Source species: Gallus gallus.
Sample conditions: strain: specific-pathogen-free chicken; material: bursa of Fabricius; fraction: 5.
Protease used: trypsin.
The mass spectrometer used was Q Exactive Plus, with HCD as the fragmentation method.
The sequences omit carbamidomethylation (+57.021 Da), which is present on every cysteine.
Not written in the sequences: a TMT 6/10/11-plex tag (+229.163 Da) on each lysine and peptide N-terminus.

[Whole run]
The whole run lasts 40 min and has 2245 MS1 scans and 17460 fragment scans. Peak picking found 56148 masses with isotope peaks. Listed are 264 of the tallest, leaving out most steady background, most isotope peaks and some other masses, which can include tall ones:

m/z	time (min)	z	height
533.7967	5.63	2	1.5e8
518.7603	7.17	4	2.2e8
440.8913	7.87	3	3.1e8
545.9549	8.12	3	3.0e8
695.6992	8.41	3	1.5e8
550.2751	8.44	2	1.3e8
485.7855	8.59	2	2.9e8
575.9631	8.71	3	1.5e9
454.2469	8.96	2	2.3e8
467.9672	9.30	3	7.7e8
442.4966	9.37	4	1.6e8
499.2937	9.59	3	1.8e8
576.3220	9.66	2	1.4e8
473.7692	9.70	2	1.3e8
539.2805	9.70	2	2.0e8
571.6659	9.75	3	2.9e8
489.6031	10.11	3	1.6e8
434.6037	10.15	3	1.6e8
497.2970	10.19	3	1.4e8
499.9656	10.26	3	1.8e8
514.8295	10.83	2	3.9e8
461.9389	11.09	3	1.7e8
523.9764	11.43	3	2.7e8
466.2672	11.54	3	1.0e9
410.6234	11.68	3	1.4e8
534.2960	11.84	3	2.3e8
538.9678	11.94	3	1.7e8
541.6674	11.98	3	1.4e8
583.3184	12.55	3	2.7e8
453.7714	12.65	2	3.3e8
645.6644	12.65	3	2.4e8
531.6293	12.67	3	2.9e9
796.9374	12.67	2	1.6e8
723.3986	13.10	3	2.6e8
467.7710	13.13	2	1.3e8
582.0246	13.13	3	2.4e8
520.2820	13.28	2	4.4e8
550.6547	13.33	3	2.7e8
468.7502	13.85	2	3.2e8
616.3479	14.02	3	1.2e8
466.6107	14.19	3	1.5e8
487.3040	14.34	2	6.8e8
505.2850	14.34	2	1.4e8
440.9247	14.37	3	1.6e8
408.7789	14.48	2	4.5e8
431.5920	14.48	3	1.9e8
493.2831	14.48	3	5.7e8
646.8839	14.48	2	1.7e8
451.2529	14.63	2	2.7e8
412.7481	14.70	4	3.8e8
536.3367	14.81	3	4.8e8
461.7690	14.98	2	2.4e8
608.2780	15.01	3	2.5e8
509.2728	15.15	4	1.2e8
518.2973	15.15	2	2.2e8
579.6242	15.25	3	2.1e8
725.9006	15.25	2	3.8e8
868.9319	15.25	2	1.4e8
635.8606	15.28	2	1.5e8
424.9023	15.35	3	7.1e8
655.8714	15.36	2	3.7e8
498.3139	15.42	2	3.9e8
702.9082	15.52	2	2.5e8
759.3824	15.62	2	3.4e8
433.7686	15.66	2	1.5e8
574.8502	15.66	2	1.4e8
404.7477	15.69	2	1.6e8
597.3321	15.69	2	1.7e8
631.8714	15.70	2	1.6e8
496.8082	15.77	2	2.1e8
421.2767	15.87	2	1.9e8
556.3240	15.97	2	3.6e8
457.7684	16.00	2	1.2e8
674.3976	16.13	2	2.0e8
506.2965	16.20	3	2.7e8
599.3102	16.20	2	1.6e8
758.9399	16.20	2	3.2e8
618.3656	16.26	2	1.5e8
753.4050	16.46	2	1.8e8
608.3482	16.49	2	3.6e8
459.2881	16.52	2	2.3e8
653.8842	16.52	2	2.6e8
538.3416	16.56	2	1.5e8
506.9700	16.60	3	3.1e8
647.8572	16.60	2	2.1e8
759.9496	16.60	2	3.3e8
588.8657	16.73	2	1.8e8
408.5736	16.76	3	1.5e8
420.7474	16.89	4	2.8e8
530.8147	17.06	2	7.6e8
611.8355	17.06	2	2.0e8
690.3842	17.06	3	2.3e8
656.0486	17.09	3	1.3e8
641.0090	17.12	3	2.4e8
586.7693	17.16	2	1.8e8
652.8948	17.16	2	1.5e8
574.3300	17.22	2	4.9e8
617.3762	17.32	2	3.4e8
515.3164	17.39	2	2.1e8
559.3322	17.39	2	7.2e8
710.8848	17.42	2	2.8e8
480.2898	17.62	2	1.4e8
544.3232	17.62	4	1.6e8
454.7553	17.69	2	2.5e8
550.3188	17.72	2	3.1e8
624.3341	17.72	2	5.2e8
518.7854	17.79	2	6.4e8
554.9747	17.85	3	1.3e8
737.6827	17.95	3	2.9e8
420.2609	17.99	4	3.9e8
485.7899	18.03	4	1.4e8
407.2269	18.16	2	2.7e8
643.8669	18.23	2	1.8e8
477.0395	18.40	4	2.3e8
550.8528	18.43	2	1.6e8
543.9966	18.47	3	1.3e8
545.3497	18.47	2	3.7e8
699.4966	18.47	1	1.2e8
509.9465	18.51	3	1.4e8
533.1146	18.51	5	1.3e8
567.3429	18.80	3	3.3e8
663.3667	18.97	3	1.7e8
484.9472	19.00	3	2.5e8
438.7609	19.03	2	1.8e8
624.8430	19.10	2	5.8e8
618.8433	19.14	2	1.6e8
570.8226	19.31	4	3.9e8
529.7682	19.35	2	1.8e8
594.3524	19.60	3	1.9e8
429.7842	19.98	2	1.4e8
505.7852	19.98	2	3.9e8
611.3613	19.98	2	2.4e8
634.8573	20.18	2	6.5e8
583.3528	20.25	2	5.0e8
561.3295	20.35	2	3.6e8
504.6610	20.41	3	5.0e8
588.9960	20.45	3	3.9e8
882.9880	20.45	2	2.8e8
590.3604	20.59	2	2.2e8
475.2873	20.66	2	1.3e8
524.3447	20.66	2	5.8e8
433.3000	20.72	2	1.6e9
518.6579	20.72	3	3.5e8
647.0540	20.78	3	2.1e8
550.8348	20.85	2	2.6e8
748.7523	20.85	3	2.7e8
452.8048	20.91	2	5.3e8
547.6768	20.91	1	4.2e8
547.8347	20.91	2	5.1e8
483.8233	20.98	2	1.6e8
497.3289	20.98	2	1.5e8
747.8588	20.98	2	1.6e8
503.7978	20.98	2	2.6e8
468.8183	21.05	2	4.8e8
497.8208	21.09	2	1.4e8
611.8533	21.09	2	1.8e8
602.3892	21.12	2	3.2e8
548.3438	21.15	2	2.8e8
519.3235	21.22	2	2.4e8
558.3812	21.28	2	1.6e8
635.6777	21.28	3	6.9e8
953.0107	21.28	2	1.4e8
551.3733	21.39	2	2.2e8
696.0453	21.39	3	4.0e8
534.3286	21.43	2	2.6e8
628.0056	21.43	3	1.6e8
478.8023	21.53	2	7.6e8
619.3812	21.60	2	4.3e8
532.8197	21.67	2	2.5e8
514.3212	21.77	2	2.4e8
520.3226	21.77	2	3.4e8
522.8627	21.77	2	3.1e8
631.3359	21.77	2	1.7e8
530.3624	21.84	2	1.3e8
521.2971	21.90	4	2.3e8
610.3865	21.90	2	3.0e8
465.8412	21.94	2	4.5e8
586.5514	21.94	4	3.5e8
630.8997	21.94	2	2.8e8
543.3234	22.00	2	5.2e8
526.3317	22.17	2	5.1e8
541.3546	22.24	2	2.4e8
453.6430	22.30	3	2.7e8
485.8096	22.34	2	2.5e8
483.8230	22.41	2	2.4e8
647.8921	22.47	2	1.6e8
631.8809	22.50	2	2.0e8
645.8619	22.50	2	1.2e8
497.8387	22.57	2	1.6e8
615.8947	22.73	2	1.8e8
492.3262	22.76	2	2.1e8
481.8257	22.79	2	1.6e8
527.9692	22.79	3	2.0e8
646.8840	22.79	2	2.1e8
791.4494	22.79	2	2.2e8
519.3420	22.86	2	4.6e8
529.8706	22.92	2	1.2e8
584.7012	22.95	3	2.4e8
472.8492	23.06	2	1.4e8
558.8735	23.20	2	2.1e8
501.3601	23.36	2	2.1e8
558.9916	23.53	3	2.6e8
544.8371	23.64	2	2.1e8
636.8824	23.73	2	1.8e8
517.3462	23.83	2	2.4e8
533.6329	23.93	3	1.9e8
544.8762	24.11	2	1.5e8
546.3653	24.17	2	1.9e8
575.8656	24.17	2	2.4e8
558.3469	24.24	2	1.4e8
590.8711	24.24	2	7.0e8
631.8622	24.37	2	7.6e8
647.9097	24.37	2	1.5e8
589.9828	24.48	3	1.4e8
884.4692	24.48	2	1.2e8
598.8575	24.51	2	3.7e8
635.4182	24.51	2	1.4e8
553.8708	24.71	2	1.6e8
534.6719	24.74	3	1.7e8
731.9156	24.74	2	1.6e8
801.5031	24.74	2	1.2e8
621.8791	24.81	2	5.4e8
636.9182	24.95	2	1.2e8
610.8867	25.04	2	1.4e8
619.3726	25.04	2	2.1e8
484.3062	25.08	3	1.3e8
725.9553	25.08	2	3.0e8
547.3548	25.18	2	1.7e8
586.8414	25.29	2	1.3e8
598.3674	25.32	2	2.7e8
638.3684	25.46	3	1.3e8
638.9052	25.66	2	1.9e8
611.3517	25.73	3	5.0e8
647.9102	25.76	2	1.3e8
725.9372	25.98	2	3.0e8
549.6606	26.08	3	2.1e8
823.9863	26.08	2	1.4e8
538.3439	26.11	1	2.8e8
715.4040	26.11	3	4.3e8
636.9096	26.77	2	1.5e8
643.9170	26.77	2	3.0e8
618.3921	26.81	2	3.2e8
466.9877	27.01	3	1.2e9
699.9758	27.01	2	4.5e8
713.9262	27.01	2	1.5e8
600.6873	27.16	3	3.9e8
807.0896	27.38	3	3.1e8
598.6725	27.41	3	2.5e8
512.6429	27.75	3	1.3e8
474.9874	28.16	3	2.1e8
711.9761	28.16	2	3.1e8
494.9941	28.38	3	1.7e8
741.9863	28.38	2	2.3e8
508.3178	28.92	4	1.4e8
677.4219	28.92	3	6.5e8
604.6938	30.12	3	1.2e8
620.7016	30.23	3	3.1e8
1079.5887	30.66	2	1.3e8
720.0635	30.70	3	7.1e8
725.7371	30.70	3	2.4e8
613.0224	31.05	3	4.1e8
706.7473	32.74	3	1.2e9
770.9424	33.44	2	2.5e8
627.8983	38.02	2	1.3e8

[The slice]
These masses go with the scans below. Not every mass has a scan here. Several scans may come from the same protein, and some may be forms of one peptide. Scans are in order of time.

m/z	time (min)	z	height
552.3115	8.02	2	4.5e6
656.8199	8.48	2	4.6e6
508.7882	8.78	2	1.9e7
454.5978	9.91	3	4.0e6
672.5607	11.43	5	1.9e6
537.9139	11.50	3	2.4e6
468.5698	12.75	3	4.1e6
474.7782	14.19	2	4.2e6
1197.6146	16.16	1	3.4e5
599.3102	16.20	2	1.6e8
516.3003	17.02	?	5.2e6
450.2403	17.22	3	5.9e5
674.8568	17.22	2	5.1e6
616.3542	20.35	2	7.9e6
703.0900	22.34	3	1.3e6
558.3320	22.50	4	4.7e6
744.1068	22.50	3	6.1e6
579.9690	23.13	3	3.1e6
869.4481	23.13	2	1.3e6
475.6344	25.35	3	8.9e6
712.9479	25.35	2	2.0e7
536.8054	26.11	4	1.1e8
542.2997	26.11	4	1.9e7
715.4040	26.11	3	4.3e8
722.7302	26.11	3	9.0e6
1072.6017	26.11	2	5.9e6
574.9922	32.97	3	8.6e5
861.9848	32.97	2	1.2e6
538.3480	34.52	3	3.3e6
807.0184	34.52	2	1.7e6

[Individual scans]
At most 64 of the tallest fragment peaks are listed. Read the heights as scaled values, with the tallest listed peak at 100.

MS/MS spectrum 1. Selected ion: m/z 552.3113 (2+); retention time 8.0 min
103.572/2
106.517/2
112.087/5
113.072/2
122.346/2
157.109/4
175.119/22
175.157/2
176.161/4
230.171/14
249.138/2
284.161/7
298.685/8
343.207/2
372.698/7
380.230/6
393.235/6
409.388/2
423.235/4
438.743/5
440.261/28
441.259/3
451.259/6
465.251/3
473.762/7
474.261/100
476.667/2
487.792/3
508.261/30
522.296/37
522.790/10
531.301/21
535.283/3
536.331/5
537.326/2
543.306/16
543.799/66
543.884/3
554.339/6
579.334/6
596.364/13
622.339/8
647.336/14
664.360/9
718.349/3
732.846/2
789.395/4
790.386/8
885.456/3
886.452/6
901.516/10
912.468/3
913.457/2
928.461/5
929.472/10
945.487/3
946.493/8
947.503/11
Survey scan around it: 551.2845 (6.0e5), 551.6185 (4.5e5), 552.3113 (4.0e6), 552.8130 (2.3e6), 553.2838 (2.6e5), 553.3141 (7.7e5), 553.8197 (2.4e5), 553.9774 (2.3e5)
Identified fragments: 543.799 [prec-NH3(2+)], 508.261 [b2], 440.261 [y4], 175.119 [y1], 543.306 [prec-H2O(2+)], 230.171 [intact tag], 647.336 [b3-NH3], 596.364 [y5], 664.360 [b3], 298.685 [y5(2+)], 372.698 [b4-NH3(2+)], 579.334 [y5-NH3], 393.235 [b1], 112.087 [R-NH3 immonium], 423.235 [y4-NH3], 157.109 [y1-H2O], 912.468 [b6-NH3], 465.251 [b6(2+)], 343.207 [y3]
Leading candidate: YDRPPAR
How sure: medium
From: Serine/arginine-rich splicing factor 7 (SRSF7, A0A1D5PX32), if the peptide is right

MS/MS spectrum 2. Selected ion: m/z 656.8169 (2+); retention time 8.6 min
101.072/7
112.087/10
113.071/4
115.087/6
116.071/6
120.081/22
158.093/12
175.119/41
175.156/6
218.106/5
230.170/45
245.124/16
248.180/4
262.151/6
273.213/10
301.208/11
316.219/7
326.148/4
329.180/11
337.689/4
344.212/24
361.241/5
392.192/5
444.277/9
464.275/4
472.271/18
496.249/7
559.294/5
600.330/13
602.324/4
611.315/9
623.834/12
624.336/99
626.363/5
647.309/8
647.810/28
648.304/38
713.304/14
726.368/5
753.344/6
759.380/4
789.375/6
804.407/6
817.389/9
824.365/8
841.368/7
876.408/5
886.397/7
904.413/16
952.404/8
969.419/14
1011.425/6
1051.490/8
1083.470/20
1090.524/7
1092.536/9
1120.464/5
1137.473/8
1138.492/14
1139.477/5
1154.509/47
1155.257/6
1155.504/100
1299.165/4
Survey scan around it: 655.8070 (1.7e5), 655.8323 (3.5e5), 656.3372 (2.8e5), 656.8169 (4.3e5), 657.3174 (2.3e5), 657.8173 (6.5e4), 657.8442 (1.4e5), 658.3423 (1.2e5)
Identified fragments: 230.170 [intact tag], 175.119 [y1], 648.304 [prec-NH3(2+)], 647.810 [prec-H2O(2+)], 344.212 [b1], 120.081 [F immonium], 472.271 [b2], 904.413 [b6], 245.124 [y2-NH3], 969.419 [y8], 713.304 [y6], 600.330 [b3], 158.093 [y1-NH3], 112.087 [R-NH3 immonium], 444.277 [a2], 817.389 [b5], 1051.490 [b7], 952.404 [y8-NH3], 496.249 [y4], 886.397 [b6-H2O], 316.219 [a1], 841.368 [y7], 101.072 [Q immonium], 262.151 [y2], 392.192 [y3-NH3]
Leading candidate: NQQGCSFSR
How sure: high
From: BCLAF1 and THRAP3 family member 3 (CXorf23, F1NKX9)

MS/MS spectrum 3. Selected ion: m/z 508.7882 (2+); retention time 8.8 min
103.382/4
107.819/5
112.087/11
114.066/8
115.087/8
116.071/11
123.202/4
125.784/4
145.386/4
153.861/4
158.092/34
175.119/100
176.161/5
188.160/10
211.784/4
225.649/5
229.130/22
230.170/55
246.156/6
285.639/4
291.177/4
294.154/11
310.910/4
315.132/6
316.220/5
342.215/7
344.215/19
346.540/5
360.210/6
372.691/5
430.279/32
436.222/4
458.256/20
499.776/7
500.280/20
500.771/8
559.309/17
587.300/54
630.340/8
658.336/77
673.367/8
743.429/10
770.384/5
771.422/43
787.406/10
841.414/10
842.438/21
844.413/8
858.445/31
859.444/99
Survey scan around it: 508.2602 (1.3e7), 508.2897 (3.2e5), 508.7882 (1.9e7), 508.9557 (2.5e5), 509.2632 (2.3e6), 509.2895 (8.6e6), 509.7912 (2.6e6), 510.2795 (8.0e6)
Identified fragments: 175.119 [y1], 658.336 [b4], 230.170 [intact tag], 587.300 [b3], 771.422 [b5], 158.092 [y1-NH3], 430.279 [y4], 229.130 [y2-NH3], 458.256 [b2], 500.280 [prec-NH3(2+)], 344.215 [b1], 112.087 [R-NH3 immonium], 743.429 [a5], 673.367 [y6], 630.340 [a4], 342.215 [y3-NH3], 315.132 [int(NEA)], 246.156 [y2], 316.220 [a1]
Leading candidate: NNEALAR
How sure: high
From: Integrin alpha-V (ITGAV, P26008)

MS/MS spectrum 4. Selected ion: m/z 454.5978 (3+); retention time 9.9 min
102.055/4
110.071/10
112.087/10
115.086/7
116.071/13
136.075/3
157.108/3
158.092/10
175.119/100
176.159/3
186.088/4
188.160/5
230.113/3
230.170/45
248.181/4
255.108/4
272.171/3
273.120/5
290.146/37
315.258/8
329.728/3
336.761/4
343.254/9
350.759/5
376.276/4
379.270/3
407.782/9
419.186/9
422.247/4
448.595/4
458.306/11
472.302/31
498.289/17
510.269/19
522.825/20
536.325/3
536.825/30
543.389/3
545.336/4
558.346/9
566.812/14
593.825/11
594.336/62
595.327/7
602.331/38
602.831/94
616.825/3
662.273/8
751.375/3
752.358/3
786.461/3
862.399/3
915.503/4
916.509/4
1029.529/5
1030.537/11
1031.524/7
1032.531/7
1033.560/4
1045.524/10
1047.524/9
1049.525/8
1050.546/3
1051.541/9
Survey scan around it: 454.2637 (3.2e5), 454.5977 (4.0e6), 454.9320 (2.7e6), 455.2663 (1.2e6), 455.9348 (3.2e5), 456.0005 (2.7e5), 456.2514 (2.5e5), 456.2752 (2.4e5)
Identified fragments: 175.119 [y1], 594.336 [b6(2+)], 230.170 [intact tag], 290.146 [y2], 472.302 [b4(2+)], 536.825 [b5(2+)], 510.269 [y6(2+)], 158.092 [y1-NH3], 112.087 [R-NH3 immonium], 407.782 [b3(2+)], 343.254 [b1], 419.186 [y3], 662.273 [y5], 315.258 [a1], 350.759 [b2(2+)], 273.120 [y2-NH3], 448.595 [prec-H2O(3+)], 102.055 [E immonium], 157.108 [y1-H2O]
Leading candidate: LKNEEDR
How sure: medium

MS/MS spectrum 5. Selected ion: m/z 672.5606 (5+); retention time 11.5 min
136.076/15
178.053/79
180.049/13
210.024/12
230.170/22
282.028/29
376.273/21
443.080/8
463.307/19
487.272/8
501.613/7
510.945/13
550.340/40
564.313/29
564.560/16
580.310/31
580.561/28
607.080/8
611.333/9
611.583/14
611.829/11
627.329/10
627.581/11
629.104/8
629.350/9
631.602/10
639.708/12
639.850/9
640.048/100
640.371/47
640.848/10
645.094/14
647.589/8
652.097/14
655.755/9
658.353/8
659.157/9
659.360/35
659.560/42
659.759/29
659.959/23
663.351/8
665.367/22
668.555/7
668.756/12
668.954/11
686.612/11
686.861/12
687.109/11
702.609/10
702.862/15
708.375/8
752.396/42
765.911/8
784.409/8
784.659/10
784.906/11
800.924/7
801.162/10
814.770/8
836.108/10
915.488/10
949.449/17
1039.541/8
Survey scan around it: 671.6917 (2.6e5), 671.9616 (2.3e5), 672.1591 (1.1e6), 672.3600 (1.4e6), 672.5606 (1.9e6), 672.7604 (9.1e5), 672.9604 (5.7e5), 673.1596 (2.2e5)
Identified fragments: 752.396 [y5], 659.560 [prec-CH4SO(5+) isotope], 550.340 [y3], 659.360 [prec-CH4SO(5+)], 659.759 [prec-CH4SO(5+) 2nd isotope], 659.959 [prec-CH4SO(5+) 3rd isotope], 665.367 [y4], 230.170 [intact tag], 376.273 [y1], 463.307 [y2], 510.945 [b9(3+)], 668.756 [prec-NH3(5+)], 668.954 [prec-NH3(5+) isotope], 836.108 [b16(3+)], 765.911 [b9(2+)], 1039.541 [y8], 668.555 [prec-H2O(5+)]
Leading candidate: KSEETRPEDM[Oxidation]KPADTSVSDSSK at M+2
How sure: fairly high
Runners-up: KSEETRPEDMKP[Oxidation]ADTSVSDSSK at M+2 [very low]
These differ only in where the modification sits.
From: AHNAK nucleoprotein 2 (AHNAK2, A0A8V0ZIT5)

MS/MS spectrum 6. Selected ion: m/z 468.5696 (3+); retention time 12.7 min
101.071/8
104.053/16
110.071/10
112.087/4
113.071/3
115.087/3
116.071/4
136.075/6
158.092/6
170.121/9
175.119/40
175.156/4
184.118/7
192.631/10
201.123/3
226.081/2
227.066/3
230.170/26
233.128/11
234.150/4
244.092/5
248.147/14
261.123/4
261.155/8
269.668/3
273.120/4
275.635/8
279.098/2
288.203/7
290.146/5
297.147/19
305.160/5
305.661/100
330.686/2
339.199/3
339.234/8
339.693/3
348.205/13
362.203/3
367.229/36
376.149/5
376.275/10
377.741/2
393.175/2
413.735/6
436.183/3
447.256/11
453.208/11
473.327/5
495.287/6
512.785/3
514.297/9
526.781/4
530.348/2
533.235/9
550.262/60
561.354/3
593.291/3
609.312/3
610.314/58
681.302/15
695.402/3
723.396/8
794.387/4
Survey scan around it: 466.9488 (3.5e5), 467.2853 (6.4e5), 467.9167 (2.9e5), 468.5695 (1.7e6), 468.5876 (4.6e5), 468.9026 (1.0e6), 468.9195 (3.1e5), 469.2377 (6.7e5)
Identified fragments: 305.661 [b3(2+)], 550.262 [y4], 610.314 [b3], 175.119 [y1], 367.229 [b1], 230.170 [intact tag], 297.147 [b3-NH3(2+)], 104.053 [M immonium], 681.302 [y5], 248.147 [b2(2+)], 453.208 [y3], 233.128 [int(PY-CO)], 110.071 [H immonium], 533.235 [y4-NH3], 275.635 [y4(2+)], 101.071 [Q immonium], 723.396 [b4], 339.234 [a1], 184.118 [b1(2+)], 158.092 [y1-NH3], 495.287 [b2], 136.075 [Y immonium], 244.092 [int(QD)], 290.146 [y2], 376.149 [int(PYD)], 273.120 [y2-NH3], 261.123 [int(PY)], 794.387 [y6], 112.087 [R-NH3 immonium], 362.203 [b4(2+)], 436.183 [y3-NH3], 593.291 [b3-NH3], 695.402 [a4], 279.098 [int(YD)]
Leading candidate: HQDIMPYDR
How sure: high
From: Tyrosine-protein phosphatase non-receptor type 23 (PTPN23, A0A8V1ADX0)

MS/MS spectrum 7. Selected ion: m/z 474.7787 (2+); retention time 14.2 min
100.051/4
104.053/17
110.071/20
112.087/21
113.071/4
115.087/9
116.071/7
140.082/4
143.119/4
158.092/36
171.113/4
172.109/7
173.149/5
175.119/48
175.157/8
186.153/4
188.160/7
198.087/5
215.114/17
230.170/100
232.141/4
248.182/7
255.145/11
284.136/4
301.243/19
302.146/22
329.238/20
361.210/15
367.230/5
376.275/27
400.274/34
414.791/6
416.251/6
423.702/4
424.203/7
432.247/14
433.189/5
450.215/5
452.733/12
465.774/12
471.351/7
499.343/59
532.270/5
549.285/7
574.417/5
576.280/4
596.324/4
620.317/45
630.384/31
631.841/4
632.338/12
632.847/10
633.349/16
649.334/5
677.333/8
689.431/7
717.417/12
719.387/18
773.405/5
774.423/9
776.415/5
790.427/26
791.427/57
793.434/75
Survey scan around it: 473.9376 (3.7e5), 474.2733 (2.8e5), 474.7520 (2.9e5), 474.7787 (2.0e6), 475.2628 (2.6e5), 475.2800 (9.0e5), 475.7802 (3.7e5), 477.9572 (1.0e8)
Identified fragments: 230.170 [intact tag], 499.343 [b3], 175.119 [y1], 620.317 [y6], 158.092 [y1-NH3], 400.274 [b2], 630.384 [b4], 302.146 [y3-NH3], 112.087 [R-NH3 immonium], 329.238 [b1], 301.243 [a1], 104.053 [M immonium], 215.114 [y2-NH3], 465.774 [prec-H2O(2+)], 717.417 [b5], 471.351 [a3], 549.285 [y5], 450.215 [y4], 433.189 [y4-NH3], 143.119 [int(AV-CO)], 232.141 [y2], 171.113 [int(AV)]
Leading candidate: VAVMSGR
How sure: high
From: AHNAK nucleoprotein 2 (AHNAK2, A0A8V0ZIT5)

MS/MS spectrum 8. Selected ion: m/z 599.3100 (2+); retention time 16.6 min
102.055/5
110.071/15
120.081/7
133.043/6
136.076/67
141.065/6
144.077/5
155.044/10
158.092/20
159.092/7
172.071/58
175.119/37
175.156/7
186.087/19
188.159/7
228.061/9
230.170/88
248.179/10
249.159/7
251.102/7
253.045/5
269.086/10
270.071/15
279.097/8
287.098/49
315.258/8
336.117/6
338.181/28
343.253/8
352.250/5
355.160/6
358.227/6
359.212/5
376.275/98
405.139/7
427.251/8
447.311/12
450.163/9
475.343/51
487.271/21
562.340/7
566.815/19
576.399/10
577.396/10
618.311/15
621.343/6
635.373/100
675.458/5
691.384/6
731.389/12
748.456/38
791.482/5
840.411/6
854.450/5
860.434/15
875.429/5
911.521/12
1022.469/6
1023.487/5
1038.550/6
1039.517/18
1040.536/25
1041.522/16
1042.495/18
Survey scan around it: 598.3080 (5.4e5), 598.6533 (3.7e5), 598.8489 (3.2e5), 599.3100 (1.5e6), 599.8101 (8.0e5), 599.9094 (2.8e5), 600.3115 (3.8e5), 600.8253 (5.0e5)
Identified fragments: 230.170 [intact tag], 136.076 [Y immonium], 175.119 [y1], 338.181 [y2], 487.271 [b2], 158.092 [y1-NH3], 618.311 [b3], 860.434 [b5], 731.389 [b4], 358.227 [b1], 102.055 [E immonium]
Leading candidate: QEMLEYR
How sure: fairly high
From: Desmin (DES, P02542)

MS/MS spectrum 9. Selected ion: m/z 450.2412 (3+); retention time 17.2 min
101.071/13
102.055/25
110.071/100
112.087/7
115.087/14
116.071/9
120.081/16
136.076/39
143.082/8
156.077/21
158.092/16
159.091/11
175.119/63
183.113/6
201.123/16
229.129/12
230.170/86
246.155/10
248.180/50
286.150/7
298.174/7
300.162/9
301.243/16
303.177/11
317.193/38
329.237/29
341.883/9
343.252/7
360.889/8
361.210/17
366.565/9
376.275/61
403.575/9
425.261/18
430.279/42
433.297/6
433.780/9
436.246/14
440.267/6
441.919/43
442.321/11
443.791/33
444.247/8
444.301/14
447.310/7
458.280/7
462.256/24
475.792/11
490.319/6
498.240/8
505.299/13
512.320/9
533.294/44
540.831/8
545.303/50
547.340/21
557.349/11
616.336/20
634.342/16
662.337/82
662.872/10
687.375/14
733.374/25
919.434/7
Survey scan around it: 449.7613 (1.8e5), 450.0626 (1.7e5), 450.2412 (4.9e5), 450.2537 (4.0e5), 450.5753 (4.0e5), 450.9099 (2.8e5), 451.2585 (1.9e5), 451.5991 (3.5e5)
Identified fragments: 230.170 [intact tag], 662.337 [b4], 175.119 [y1], 545.303 [y5], 533.294 [b3], 430.279 [y4], 317.193 [y3], 733.374 [b5], 102.055 [E immonium], 462.256 [b2], 616.336 [y6], 361.210 [b1], 158.092 [y1-NH3], 634.342 [a4], 687.375 [y7], 505.299 [a3], 229.129 [y2-NH3], 246.155 [y2], 300.162 [y3-NH3], 444.247 [b2-H2O], 112.087 [R-NH3 immonium], 919.434 [b7]
Leading candidate: MTAEAADIAAR
How sure: high
From: AHNAK nucleoprotein 2 (AHNAK2, A0A8V0ZIT5)

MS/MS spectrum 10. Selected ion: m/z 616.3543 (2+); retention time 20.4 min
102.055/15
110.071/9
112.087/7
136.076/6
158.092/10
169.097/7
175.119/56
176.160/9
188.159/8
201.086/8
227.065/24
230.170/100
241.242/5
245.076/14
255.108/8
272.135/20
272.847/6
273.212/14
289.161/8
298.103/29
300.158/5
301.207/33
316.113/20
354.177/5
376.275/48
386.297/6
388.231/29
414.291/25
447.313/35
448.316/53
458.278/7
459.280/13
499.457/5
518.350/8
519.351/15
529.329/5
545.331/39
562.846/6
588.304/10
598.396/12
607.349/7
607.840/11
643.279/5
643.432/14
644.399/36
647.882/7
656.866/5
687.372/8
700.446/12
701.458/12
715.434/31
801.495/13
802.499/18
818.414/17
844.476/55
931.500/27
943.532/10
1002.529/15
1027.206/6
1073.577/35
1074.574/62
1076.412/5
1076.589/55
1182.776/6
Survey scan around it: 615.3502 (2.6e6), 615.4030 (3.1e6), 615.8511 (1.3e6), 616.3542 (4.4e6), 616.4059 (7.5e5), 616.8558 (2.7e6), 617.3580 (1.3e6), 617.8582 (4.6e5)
Identified fragments: 230.170 [intact tag], 175.119 [y1], 844.476 [b6], 545.331 [b3], 644.399 [b4], 301.207 [b1], 715.434 [b5], 388.231 [y3], 931.500 [y8], 414.291 [b2], 272.135 [y2-NH3], 818.414 [y7], 102.055 [E immonium], 273.212 [a1], 607.840 [prec-NH3(2+)], 588.304 [y5], 158.092 [y1-NH3], 289.161 [y2], 687.372 [y6], 112.087 [R-NH3 immonium], 607.349 [prec-H2O(2+)], 386.297 [a2]
Leading candidate: ALMVAEVNR
How sure: high
From: Desmin (DES, P02542)

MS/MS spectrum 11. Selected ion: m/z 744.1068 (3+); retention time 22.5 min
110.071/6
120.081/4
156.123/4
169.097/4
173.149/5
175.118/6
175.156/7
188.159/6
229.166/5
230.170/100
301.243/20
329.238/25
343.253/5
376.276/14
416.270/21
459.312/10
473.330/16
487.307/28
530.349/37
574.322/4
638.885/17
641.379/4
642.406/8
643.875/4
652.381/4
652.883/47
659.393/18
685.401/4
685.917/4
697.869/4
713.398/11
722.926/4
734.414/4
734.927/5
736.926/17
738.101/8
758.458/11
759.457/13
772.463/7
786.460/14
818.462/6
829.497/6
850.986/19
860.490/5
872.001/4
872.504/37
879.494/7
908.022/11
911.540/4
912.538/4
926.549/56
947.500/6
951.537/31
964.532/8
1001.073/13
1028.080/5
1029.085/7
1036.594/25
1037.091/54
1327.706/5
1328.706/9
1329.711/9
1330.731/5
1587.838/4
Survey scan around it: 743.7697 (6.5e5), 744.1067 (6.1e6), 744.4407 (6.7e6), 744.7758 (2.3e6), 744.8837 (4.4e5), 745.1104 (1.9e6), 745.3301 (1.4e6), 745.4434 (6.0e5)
Identified fragments: 230.170 [intact tag], 926.549 [y7], 652.883 [b8(2+)], 530.349 [y3], 872.504 [y12(2+)], 951.537 [y14(2+)], 487.307 [b3], 329.238 [b1], 416.270 [b2], 301.243 [a1], 850.986 [b12(2+)], 659.393 [y4], 736.926 [b10(2+)], 473.330 [y2], 376.276 [y1], 786.460 [b11(2+)], 759.457 [y10(2+)], 713.398 [b5], 758.458 [y5], 908.022 [y13(2+)], 459.312 [a3], 642.406 [y8(2+)], 738.101 [prec-H2O(3+)], 879.494 [b13(2+)], 818.462 [int(PEFSK)], 947.500 [b7], 829.497 [y6], 641.379 [y4-H2O], 685.917 [y9(2+)], 643.875 [b8-H2O(2+)], 120.081 [F immonium], 169.097 [int(AP)]
Leading candidate: VSAPEFSKPAVEGPK
How sure: high
From: AHNAK nucleoprotein 2 (AHNAK2, A0A8V0ZIT5)

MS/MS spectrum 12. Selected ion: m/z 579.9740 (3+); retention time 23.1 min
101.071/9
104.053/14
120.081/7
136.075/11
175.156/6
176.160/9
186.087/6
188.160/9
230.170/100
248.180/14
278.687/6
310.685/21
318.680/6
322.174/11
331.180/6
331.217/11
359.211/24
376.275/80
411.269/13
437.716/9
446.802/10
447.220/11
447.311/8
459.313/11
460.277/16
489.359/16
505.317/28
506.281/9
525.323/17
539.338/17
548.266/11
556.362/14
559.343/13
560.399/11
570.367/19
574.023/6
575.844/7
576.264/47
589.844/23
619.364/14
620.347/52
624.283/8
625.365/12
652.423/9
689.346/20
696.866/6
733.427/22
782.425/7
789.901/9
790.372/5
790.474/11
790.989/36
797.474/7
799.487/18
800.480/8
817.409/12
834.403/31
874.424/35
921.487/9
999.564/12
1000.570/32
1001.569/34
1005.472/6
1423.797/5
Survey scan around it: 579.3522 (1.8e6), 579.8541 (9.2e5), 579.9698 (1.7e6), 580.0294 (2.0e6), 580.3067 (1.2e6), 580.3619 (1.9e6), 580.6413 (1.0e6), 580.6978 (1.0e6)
Identified fragments: 230.170 [intact tag], 376.275 [y1], 620.347 [y3], 576.264 [b3], 874.424 [b6], 505.317 [y2], 733.427 [y4], 689.346 [b4], 104.053 [M immonium], 817.409 [b5], 548.266 [a3], 447.220 [b2], 921.487 [y6], 101.071 [Q immonium], 1005.472 [b7]
Leading candidate: GCEIQGMLDEK
How sure: fairly high
Runners-up: MVVCDLGNPM[Oxidation]K [very low]
Different peptides fit this precursor.
From: RNA helicase aquarius (AQR, A0A8V0XHD1)

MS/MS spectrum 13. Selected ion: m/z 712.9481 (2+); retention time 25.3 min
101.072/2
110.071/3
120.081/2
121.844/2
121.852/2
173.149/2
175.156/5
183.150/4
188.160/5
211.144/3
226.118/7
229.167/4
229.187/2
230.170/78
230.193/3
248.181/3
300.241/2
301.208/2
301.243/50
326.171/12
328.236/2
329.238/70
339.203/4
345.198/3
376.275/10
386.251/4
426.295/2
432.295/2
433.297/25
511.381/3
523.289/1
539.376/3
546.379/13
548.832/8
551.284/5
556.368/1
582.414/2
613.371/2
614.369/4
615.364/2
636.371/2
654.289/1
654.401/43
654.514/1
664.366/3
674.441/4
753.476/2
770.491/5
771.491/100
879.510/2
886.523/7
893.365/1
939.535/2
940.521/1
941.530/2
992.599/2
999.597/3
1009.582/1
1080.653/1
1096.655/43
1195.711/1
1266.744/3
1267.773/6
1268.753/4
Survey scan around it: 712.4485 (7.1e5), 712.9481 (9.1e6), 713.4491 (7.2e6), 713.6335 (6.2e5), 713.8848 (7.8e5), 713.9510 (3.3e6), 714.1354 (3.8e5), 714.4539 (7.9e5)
Identified fragments: 771.491 [y5], 230.170 [intact tag], 329.238 [b1], 301.243 [a1], 1096.655 [y8], 654.401 [b4], 433.297 [y2], 546.379 [y3], 326.171 [int(PLD)], 376.275 [y1], 548.832 [y8(2+)], 226.118 [int(PQ)], 886.523 [y6], 551.284 [int(PLDPQ)], 183.150 [int(PL-CO)], 339.203 [int(PQI)], 386.251 [y5(2+)], 674.441 [y4], 999.597 [y7], 539.376 [b3], 511.381 [a3], 211.144 [int(PL)], 664.366 [int(PLDPQI)], 879.510 [b6], 426.295 [b2], 101.072 [Q immonium], 992.599 [b7]
Leading candidate: VPLDPQIGK
How sure: high
From: Nucleotide binding protein 1 (NUBP1, A0A8V0ZH90)

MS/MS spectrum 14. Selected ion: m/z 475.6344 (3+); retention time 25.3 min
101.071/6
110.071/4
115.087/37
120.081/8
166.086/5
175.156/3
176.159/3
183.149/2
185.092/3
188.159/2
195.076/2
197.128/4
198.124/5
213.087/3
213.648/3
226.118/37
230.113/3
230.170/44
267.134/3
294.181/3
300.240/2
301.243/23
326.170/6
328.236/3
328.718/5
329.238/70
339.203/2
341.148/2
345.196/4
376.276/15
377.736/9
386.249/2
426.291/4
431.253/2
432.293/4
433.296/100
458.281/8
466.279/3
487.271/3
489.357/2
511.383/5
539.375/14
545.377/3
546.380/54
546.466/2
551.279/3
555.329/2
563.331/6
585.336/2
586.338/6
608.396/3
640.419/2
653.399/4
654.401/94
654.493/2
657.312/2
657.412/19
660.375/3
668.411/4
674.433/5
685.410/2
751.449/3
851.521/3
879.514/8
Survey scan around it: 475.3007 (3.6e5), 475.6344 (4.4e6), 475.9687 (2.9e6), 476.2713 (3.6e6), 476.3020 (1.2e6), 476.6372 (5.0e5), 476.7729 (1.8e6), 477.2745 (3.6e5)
The same neutral mass as scan 13, in a different charge state and at about the same time. The peaks in common include that scan's b3, b4, b6, y1, y2, y3, y4 and y5(2+).
Identified fragments: 433.296 [y2], 654.401 [b4], 329.238 [b1], 546.380 [y3], 230.170 [intact tag], 226.118 [int(PQ)], 301.243 [a1], 657.412 [y4-NH3], 376.276 [y1], 539.375 [b3], 377.736 [y5-NH3(2+)], 879.514 [b6], 326.170 [int(PLD)], 101.071 [Q immonium], 198.124 [int(PQ-CO)], 511.383 [a3], 674.433 [y4], 426.291 [b2], 551.279 [int(PLDPQ)], 751.449 [b5], 185.092 [int(DP-CO)], 851.521 [a6], 213.087 [int(DP)], 386.249 [y5(2+)], 341.148 [int(DPQ)], 339.203 [int(PQI)]
Leading candidate: VPLDPQIGK
How sure: high
From: Nucleotide binding protein 1 (NUBP1, A0A8V0ZH90)

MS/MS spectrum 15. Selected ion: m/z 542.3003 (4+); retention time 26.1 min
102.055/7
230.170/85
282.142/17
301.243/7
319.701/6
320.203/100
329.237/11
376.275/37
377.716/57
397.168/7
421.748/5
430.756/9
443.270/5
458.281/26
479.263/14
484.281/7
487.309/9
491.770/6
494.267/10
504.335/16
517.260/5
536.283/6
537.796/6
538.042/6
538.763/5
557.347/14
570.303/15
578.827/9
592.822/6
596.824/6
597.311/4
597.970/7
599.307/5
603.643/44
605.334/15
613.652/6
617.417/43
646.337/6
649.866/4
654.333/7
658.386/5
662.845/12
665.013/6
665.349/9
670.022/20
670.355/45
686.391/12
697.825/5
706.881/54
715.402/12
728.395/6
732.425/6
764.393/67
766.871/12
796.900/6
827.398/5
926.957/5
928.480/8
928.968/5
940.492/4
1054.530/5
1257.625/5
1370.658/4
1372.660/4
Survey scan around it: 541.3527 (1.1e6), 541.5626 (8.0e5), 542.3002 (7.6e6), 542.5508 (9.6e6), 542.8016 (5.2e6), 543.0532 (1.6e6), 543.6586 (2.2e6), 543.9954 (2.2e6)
Identified fragments: 230.170 [intact tag], 377.716 [y4(2+)], 706.881 [b10(2+)], 617.417 [y3], 376.275 [y1], 458.281 [b2], 504.335 [y2], 570.303 [y12(3+)], 605.334 [y8(2+)], 557.347 [b3], 479.263 [b6(2+)], 766.871 [b11-NH3(2+)], 686.391 [b4], 662.845 [y9(2+)], 329.237 [b1], 494.267 [y10(3+)], 487.309 [y2-NH3], 301.243 [a1], 102.055 [E immonium], 654.333 [y9-NH3(2+)], 592.822 [b8(2+)], 491.770 [y6(2+)], 536.283 [b7(2+)], 537.796 [prec-H2O(4+)], 596.824 [y8-NH3(2+)], 538.042 [prec-NH3(4+)], 796.900 [y11-NH3(2+)], 421.748 [b5(2+)], 1054.530 [b7-NH3], 940.492 [b6-NH3]
Leading candidate: VEVERDNLLDDLQK + a sodium ion in place of a proton (+21.982 Da) (site open)
How sure: fairly high
From: Desmin (DES, P02542)

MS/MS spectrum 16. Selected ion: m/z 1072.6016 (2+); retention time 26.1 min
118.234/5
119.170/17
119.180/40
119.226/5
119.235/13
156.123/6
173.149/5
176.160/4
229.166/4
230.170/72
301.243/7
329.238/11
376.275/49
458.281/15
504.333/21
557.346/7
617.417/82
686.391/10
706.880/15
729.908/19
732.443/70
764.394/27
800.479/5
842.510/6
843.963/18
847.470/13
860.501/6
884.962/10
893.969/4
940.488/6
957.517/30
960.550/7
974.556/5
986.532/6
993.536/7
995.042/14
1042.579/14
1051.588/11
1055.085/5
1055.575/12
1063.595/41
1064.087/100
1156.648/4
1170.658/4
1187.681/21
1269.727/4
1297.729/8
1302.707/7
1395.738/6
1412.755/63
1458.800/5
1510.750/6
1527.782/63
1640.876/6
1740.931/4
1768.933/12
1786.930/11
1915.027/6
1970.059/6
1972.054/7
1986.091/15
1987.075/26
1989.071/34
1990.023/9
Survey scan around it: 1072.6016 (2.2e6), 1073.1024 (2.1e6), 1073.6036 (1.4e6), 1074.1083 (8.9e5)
Against scan 15, the neutral mass is about 21.98 Da lighter. Shared peaks include scan 15's b1, b2, b3, b4, b10(2+), y1, y2 and y3.
Identified fragments: 1064.087 [prec-NH3(2+)], 617.417 [y3], 230.170 [intact tag], 732.443 [y4], 1527.782 [b11], 1412.755 [b10], 376.275 [y1], 1063.595 [prec-H2O(2+)], 957.517 [b6], 764.394 [b11(2+)], 1187.681 [y8], 504.333 [y2], 729.908 [y10(2+)], 843.963 [y12(2+)], 458.281 [b2], 706.880 [b10(2+)], 847.470 [y5], 1768.933 [b13], 329.238 [b1], 686.391 [b4], 884.962 [b13(2+)], 1297.729 [b9], 557.346 [b3], 960.550 [y6], 301.243 [a1], 1302.707 [y9], 1510.750 [b11-NH3], 1395.738 [b10-NH3], 1640.876 [b12], 940.488 [b6-NH3], 1458.800 [y10], 1170.658 [y8-NH3], 1740.931 [a13], 1269.727 [a9]
Leading candidate: VEVERDNLLDDLQK
How sure: high
From: Desmin (DES, P02542)

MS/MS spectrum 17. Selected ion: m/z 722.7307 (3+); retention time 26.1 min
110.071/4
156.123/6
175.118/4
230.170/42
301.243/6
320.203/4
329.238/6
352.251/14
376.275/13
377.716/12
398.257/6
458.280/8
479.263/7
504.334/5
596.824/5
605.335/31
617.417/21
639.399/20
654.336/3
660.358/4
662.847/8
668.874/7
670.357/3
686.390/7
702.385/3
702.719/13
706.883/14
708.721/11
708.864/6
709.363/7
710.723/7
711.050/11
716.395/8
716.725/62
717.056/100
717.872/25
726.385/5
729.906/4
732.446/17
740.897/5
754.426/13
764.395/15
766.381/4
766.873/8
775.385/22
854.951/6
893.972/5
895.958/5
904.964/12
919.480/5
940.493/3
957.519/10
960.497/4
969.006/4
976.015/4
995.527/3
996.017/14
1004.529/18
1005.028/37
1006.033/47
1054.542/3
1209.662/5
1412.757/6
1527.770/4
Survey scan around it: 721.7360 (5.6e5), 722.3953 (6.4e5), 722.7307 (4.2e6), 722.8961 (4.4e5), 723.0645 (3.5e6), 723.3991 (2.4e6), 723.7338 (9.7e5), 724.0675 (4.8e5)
The same neutral mass and time as scan 15, whose b4, b6(2+), b10(2+), y2, y3, y4(2+), y8(2+) and y9(2+) are here too. So it is probably the same peptide, though this scan can't settle it alone.
Identified fragments: no assignments
Leading candidate: unidentified

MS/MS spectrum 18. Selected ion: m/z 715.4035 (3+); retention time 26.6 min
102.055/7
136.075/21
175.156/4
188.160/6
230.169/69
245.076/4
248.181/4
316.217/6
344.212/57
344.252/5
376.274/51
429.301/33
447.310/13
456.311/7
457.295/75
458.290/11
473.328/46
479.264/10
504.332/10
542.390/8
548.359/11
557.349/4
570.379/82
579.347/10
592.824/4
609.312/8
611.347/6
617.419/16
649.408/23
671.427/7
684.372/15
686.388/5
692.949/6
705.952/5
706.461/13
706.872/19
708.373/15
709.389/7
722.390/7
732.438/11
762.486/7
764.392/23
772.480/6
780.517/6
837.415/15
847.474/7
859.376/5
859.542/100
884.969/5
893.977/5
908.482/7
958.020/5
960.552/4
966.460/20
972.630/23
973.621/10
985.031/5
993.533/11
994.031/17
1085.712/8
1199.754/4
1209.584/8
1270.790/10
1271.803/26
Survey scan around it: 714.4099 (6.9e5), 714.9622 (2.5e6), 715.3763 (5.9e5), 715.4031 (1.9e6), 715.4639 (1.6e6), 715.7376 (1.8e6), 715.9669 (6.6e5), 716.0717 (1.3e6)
The same neutral mass as scan 16, at another charge. Recurring here: scan 16's b11(2+), b13(2+), y1, y2, y3, y4, y5 and y6.
Identified fragments: 230.169 [intact tag], 376.274 [y1], 764.392 [b11(2+)], 706.872 [b10(2+)], 617.419 [y3], 732.438 [y4], 458.290 [b2], 479.264 [b6(2+)], 504.332 [y2], 908.482 [y13(2+)], 847.474 [y5], 102.055 [E immonium], 709.389 [prec-H2O(3+)], 686.388 [b4], 884.969 [b13(2+)], 960.552 [y6], 592.824 [b8(2+)], 557.349 [b3]
Leading candidate: VEVERDNLLDDLQK
How sure: high
From: Desmin (DES, P02542)
Looks chimeric with: NILPITTAK, 2+, precursor 714.96. Ions: 447.310 [y2], 457.295 [b2], 548.359 [y3], 570.379 [b3], 649.408 [y4], 762.486 [y5], 780.517 [b5], 859.542 [y6], 972.630 [y7], 1085.712 [y8]

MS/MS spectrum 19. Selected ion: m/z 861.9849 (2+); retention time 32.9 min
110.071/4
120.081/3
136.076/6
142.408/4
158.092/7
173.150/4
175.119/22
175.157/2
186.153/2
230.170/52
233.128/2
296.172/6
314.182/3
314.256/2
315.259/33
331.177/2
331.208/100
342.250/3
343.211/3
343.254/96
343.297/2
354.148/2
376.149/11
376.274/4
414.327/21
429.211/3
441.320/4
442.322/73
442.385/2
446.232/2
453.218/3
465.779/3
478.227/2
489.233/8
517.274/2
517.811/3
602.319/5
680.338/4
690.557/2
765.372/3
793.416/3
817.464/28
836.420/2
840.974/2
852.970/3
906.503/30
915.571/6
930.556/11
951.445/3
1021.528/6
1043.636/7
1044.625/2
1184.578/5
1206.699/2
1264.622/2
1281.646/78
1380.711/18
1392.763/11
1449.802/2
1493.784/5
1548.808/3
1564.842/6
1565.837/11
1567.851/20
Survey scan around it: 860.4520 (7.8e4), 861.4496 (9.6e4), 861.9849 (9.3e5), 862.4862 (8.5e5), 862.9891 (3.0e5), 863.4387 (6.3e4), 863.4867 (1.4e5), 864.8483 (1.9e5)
Identified fragments: 331.208 [y3], 343.254 [b1], 1281.646 [y11], 442.322 [b2], 230.170 [intact tag], 315.259 [a1], 906.503 [y8], 817.464 [b5], 175.119 [y1], 414.327 [a2], 1380.711 [y12], 376.149 [int(PYD)], 1392.763 [b10], 930.556 [b6], 489.233 [int(PYDL)], 1043.636 [b7], 158.092 [y1-NH3], 136.076 [Y immonium], 1021.528 [y9], 1184.578 [y10], 602.319 [int(PYDLL)], 680.338 [y6], 852.970 [prec-H2O(2+)], 314.182 [y3-NH3], 429.211 [y4-NH3], 793.416 [y7], 446.232 [y4], 1264.622 [y11-NH3], 1449.802 [b11], 517.274 [y5], 1206.699 [b8]
Leading candidate: LVPYDLLYADGVR
How sure: high
From: procollagen-proline 3-dioxygenase (P3H3, A0A8V0ZW10)

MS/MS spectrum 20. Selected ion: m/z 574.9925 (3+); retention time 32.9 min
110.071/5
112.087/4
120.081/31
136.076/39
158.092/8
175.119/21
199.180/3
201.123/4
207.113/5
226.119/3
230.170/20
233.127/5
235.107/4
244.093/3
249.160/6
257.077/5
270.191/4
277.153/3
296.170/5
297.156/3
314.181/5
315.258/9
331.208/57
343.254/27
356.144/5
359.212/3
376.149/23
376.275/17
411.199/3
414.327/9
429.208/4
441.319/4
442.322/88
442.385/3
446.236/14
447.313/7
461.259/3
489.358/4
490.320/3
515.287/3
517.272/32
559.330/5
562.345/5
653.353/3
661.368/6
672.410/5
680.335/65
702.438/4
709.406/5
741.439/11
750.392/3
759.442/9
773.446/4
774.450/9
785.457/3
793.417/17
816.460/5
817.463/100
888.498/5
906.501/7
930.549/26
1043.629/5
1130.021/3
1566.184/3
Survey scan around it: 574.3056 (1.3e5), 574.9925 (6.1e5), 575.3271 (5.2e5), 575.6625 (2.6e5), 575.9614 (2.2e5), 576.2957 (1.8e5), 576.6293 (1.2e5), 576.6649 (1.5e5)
Same neutral mass as scan 19, at another charge and at about the same time. Recurring here: scan 19's b7, y1, y3, y4, y5, y6, y7 and y8.
Identified fragments: 817.463 [b5], 442.322 [b2], 680.335 [y6], 331.208 [y3], 136.076 [Y immonium], 517.272 [y5], 343.254 [b1], 930.549 [b6], 376.149 [int(PYD)], 175.119 [y1], 230.170 [intact tag], 793.417 [y7], 446.236 [y4], 315.258 [a1], 414.327 [a2], 158.092 [y1-NH3], 906.501 [y8], 249.160 [int(LY-CO)], 207.113 [int(YA-CO)], 888.498 [y8-H2O], 314.181 [y3-NH3], 1043.629 [b7], 429.208 [y4-NH3], 702.438 [b4], 112.087 [R-NH3 immonium], 235.107 [int(YA)], 244.093 [int(ADG)], 277.153 [int(LY)]
Leading candidate: LVPYDLLYADGVR
How sure: high
From: procollagen-proline 3-dioxygenase (P3H3, A0A8V0ZW10)

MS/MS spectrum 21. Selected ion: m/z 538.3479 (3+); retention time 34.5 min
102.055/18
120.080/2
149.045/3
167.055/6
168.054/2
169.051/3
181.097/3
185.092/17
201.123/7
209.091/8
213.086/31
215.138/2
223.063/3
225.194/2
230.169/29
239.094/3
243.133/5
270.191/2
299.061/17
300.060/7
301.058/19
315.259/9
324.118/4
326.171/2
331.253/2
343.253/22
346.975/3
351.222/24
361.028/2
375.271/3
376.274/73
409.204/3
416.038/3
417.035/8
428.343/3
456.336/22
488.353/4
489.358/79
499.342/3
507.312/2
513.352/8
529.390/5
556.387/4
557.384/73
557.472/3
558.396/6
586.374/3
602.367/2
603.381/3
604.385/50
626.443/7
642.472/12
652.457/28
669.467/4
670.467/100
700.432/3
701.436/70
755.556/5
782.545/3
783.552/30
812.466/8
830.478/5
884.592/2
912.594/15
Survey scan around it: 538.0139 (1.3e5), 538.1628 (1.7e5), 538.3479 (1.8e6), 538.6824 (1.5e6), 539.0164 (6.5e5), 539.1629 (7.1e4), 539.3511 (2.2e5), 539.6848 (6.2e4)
Identified fragments: 670.467 [b4], 489.358 [y2], 376.274 [y1], 557.384 [b3], 701.436 [y4], 604.385 [y3], 213.086 [int(PD)], 783.552 [b5], 230.169 [intact tag], 652.457 [b4-H2O], 351.222 [y4(2+)], 343.253 [b1], 456.336 [b2], 102.055 [E immonium], 185.092 [int(PD-CO)], 912.594 [b6], 642.472 [a4], 315.259 [a1], 812.466 [y5-H2O], 243.133 [int(IE)], 830.478 [y5], 755.556 [a5], 529.390 [a3], 586.374 [y3-H2O], 428.343 [a2], 326.171 [int(PDI)], 215.138 [int(LT)]
Leading candidate: ILTLIEPDIK
How sure: high
From: AHNAK nucleoprotein 2 (AHNAK2, A0A8V0ZIT5)

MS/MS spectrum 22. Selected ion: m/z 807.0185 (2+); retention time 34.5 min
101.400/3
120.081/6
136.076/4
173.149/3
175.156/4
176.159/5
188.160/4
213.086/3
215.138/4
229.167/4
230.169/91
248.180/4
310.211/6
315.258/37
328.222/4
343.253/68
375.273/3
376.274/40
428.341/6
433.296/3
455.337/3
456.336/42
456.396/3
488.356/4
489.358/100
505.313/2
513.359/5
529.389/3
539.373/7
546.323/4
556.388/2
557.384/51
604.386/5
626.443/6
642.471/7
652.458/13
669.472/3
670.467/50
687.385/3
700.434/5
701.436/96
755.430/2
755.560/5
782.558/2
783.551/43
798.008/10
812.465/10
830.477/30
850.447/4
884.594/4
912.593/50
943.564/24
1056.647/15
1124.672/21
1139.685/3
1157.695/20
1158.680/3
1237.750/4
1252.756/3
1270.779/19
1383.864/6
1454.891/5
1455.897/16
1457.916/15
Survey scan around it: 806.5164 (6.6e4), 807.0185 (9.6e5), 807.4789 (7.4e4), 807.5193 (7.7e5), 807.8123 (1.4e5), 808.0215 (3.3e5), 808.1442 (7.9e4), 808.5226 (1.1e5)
The same neutral mass as scan 21, in a different charge state and at about the same time. The peaks in common include scan 21's b4, b5, b6, y1, y2, y3, y4 and y5.
Identified fragments: 489.358 [y2], 701.436 [y4], 230.169 [intact tag], 343.253 [b1], 557.384 [b3], 670.467 [b4], 912.593 [b6], 783.551 [b5], 456.336 [b2], 376.274 [y1], 315.258 [a1], 830.477 [y5], 943.564 [y6], 1124.672 [b8], 1157.695 [y8], 1270.779 [y9], 1056.647 [y7], 652.458 [b4-H2O], 812.465 [y5-H2O], 798.008 [prec-H2O(2+)], 539.373 [b3-H2O], 642.471 [a4], 428.341 [a2], 310.211 [int(LTL-H2O)], 604.386 [y3], 755.560 [a5], 884.594 [a6], 1237.750 [b9], 328.222 [int(LTL)], 215.138 [int(LT)], 213.086 [int(PD)], 529.389 [a3], 1252.756 [y9-H2O], 1139.685 [y8-H2O]
Leading candidate: ILTLIEPDIK
How sure: high
From: AHNAK nucleoprotein 2 (AHNAK2, A0A8V0ZIT5)

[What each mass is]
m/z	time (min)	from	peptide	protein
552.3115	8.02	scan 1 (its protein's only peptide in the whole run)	YDRPPAR (uncertain)	SRSF7, if the peptide is right (rests on one peptide)
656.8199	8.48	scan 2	NQQGCSFSR	CXorf23
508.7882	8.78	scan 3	NNEALAR	ITGAV
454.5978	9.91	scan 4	LKNEEDR (uncertain)	-
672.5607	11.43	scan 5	KSEETRPEDM[Oxidation]KPADTSVSDSSK at M+2 (site uncertain)	AHNAK2
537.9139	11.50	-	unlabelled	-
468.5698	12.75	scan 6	HQDIMPYDR	PTPN23
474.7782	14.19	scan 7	VAVMSGR	AHNAK2
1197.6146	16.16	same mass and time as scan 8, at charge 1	QEMLEYR	DES
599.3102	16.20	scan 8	QEMLEYR	DES
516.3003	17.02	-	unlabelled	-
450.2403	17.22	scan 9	MTAEAADIAAR	AHNAK2
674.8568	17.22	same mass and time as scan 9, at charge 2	MTAEAADIAAR	AHNAK2
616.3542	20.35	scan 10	ALMVAEVNR	DES
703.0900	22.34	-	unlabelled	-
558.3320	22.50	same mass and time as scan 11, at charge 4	VSAPEFSKPAVEGPK	AHNAK2
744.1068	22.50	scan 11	VSAPEFSKPAVEGPK	AHNAK2
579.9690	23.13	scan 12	GCEIQGMLDEK	AQR
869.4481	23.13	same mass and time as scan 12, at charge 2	GCEIQGMLDEK	AQR
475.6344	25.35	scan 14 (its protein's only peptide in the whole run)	VPLDPQIGK	NUBP1 (rests on one peptide)
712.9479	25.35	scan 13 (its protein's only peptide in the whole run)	VPLDPQIGK	NUBP1 (rests on one peptide)
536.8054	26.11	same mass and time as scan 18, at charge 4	VEVERDNLLDDLQK	DES
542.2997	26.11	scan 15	VEVERDNLLDDLQK, carrying a sodium ion in place of a proton (+21.982 Da) at an undetermined site	DES
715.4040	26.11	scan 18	VEVERDNLLDDLQK	DES
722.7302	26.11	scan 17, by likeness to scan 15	VEVERDNLLDDLQK plus a sodium ion in place of a proton (+21.982 Da), site not determined	DES
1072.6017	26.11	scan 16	VEVERDNLLDDLQK	DES
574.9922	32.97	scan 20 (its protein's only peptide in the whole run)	LVPYDLLYADGVR	P3H3 (rests on one peptide)
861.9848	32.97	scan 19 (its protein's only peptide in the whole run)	LVPYDLLYADGVR	P3H3 (rests on one peptide)
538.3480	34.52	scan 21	ILTLIEPDIK	AHNAK2
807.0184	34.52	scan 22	ILTLIEPDIK	AHNAK2

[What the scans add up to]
- Scans 5, 7, 9, 11, 21 and 22: 5 peptides of AHNAK nucleoprotein 2 (AHNAK2, A0A8V0ZIT5). These scans cover residues 5286-5300, 5533-5539, 5773-5783, 6316-6325 and 6555-6576 of its 6687 residues.
- Scans 8, 10, 15, 16 and 18: 3 peptides of Desmin (DES, P02542). These scans cover residues 126-134, 168-181 and 311-317 of its 464 residues.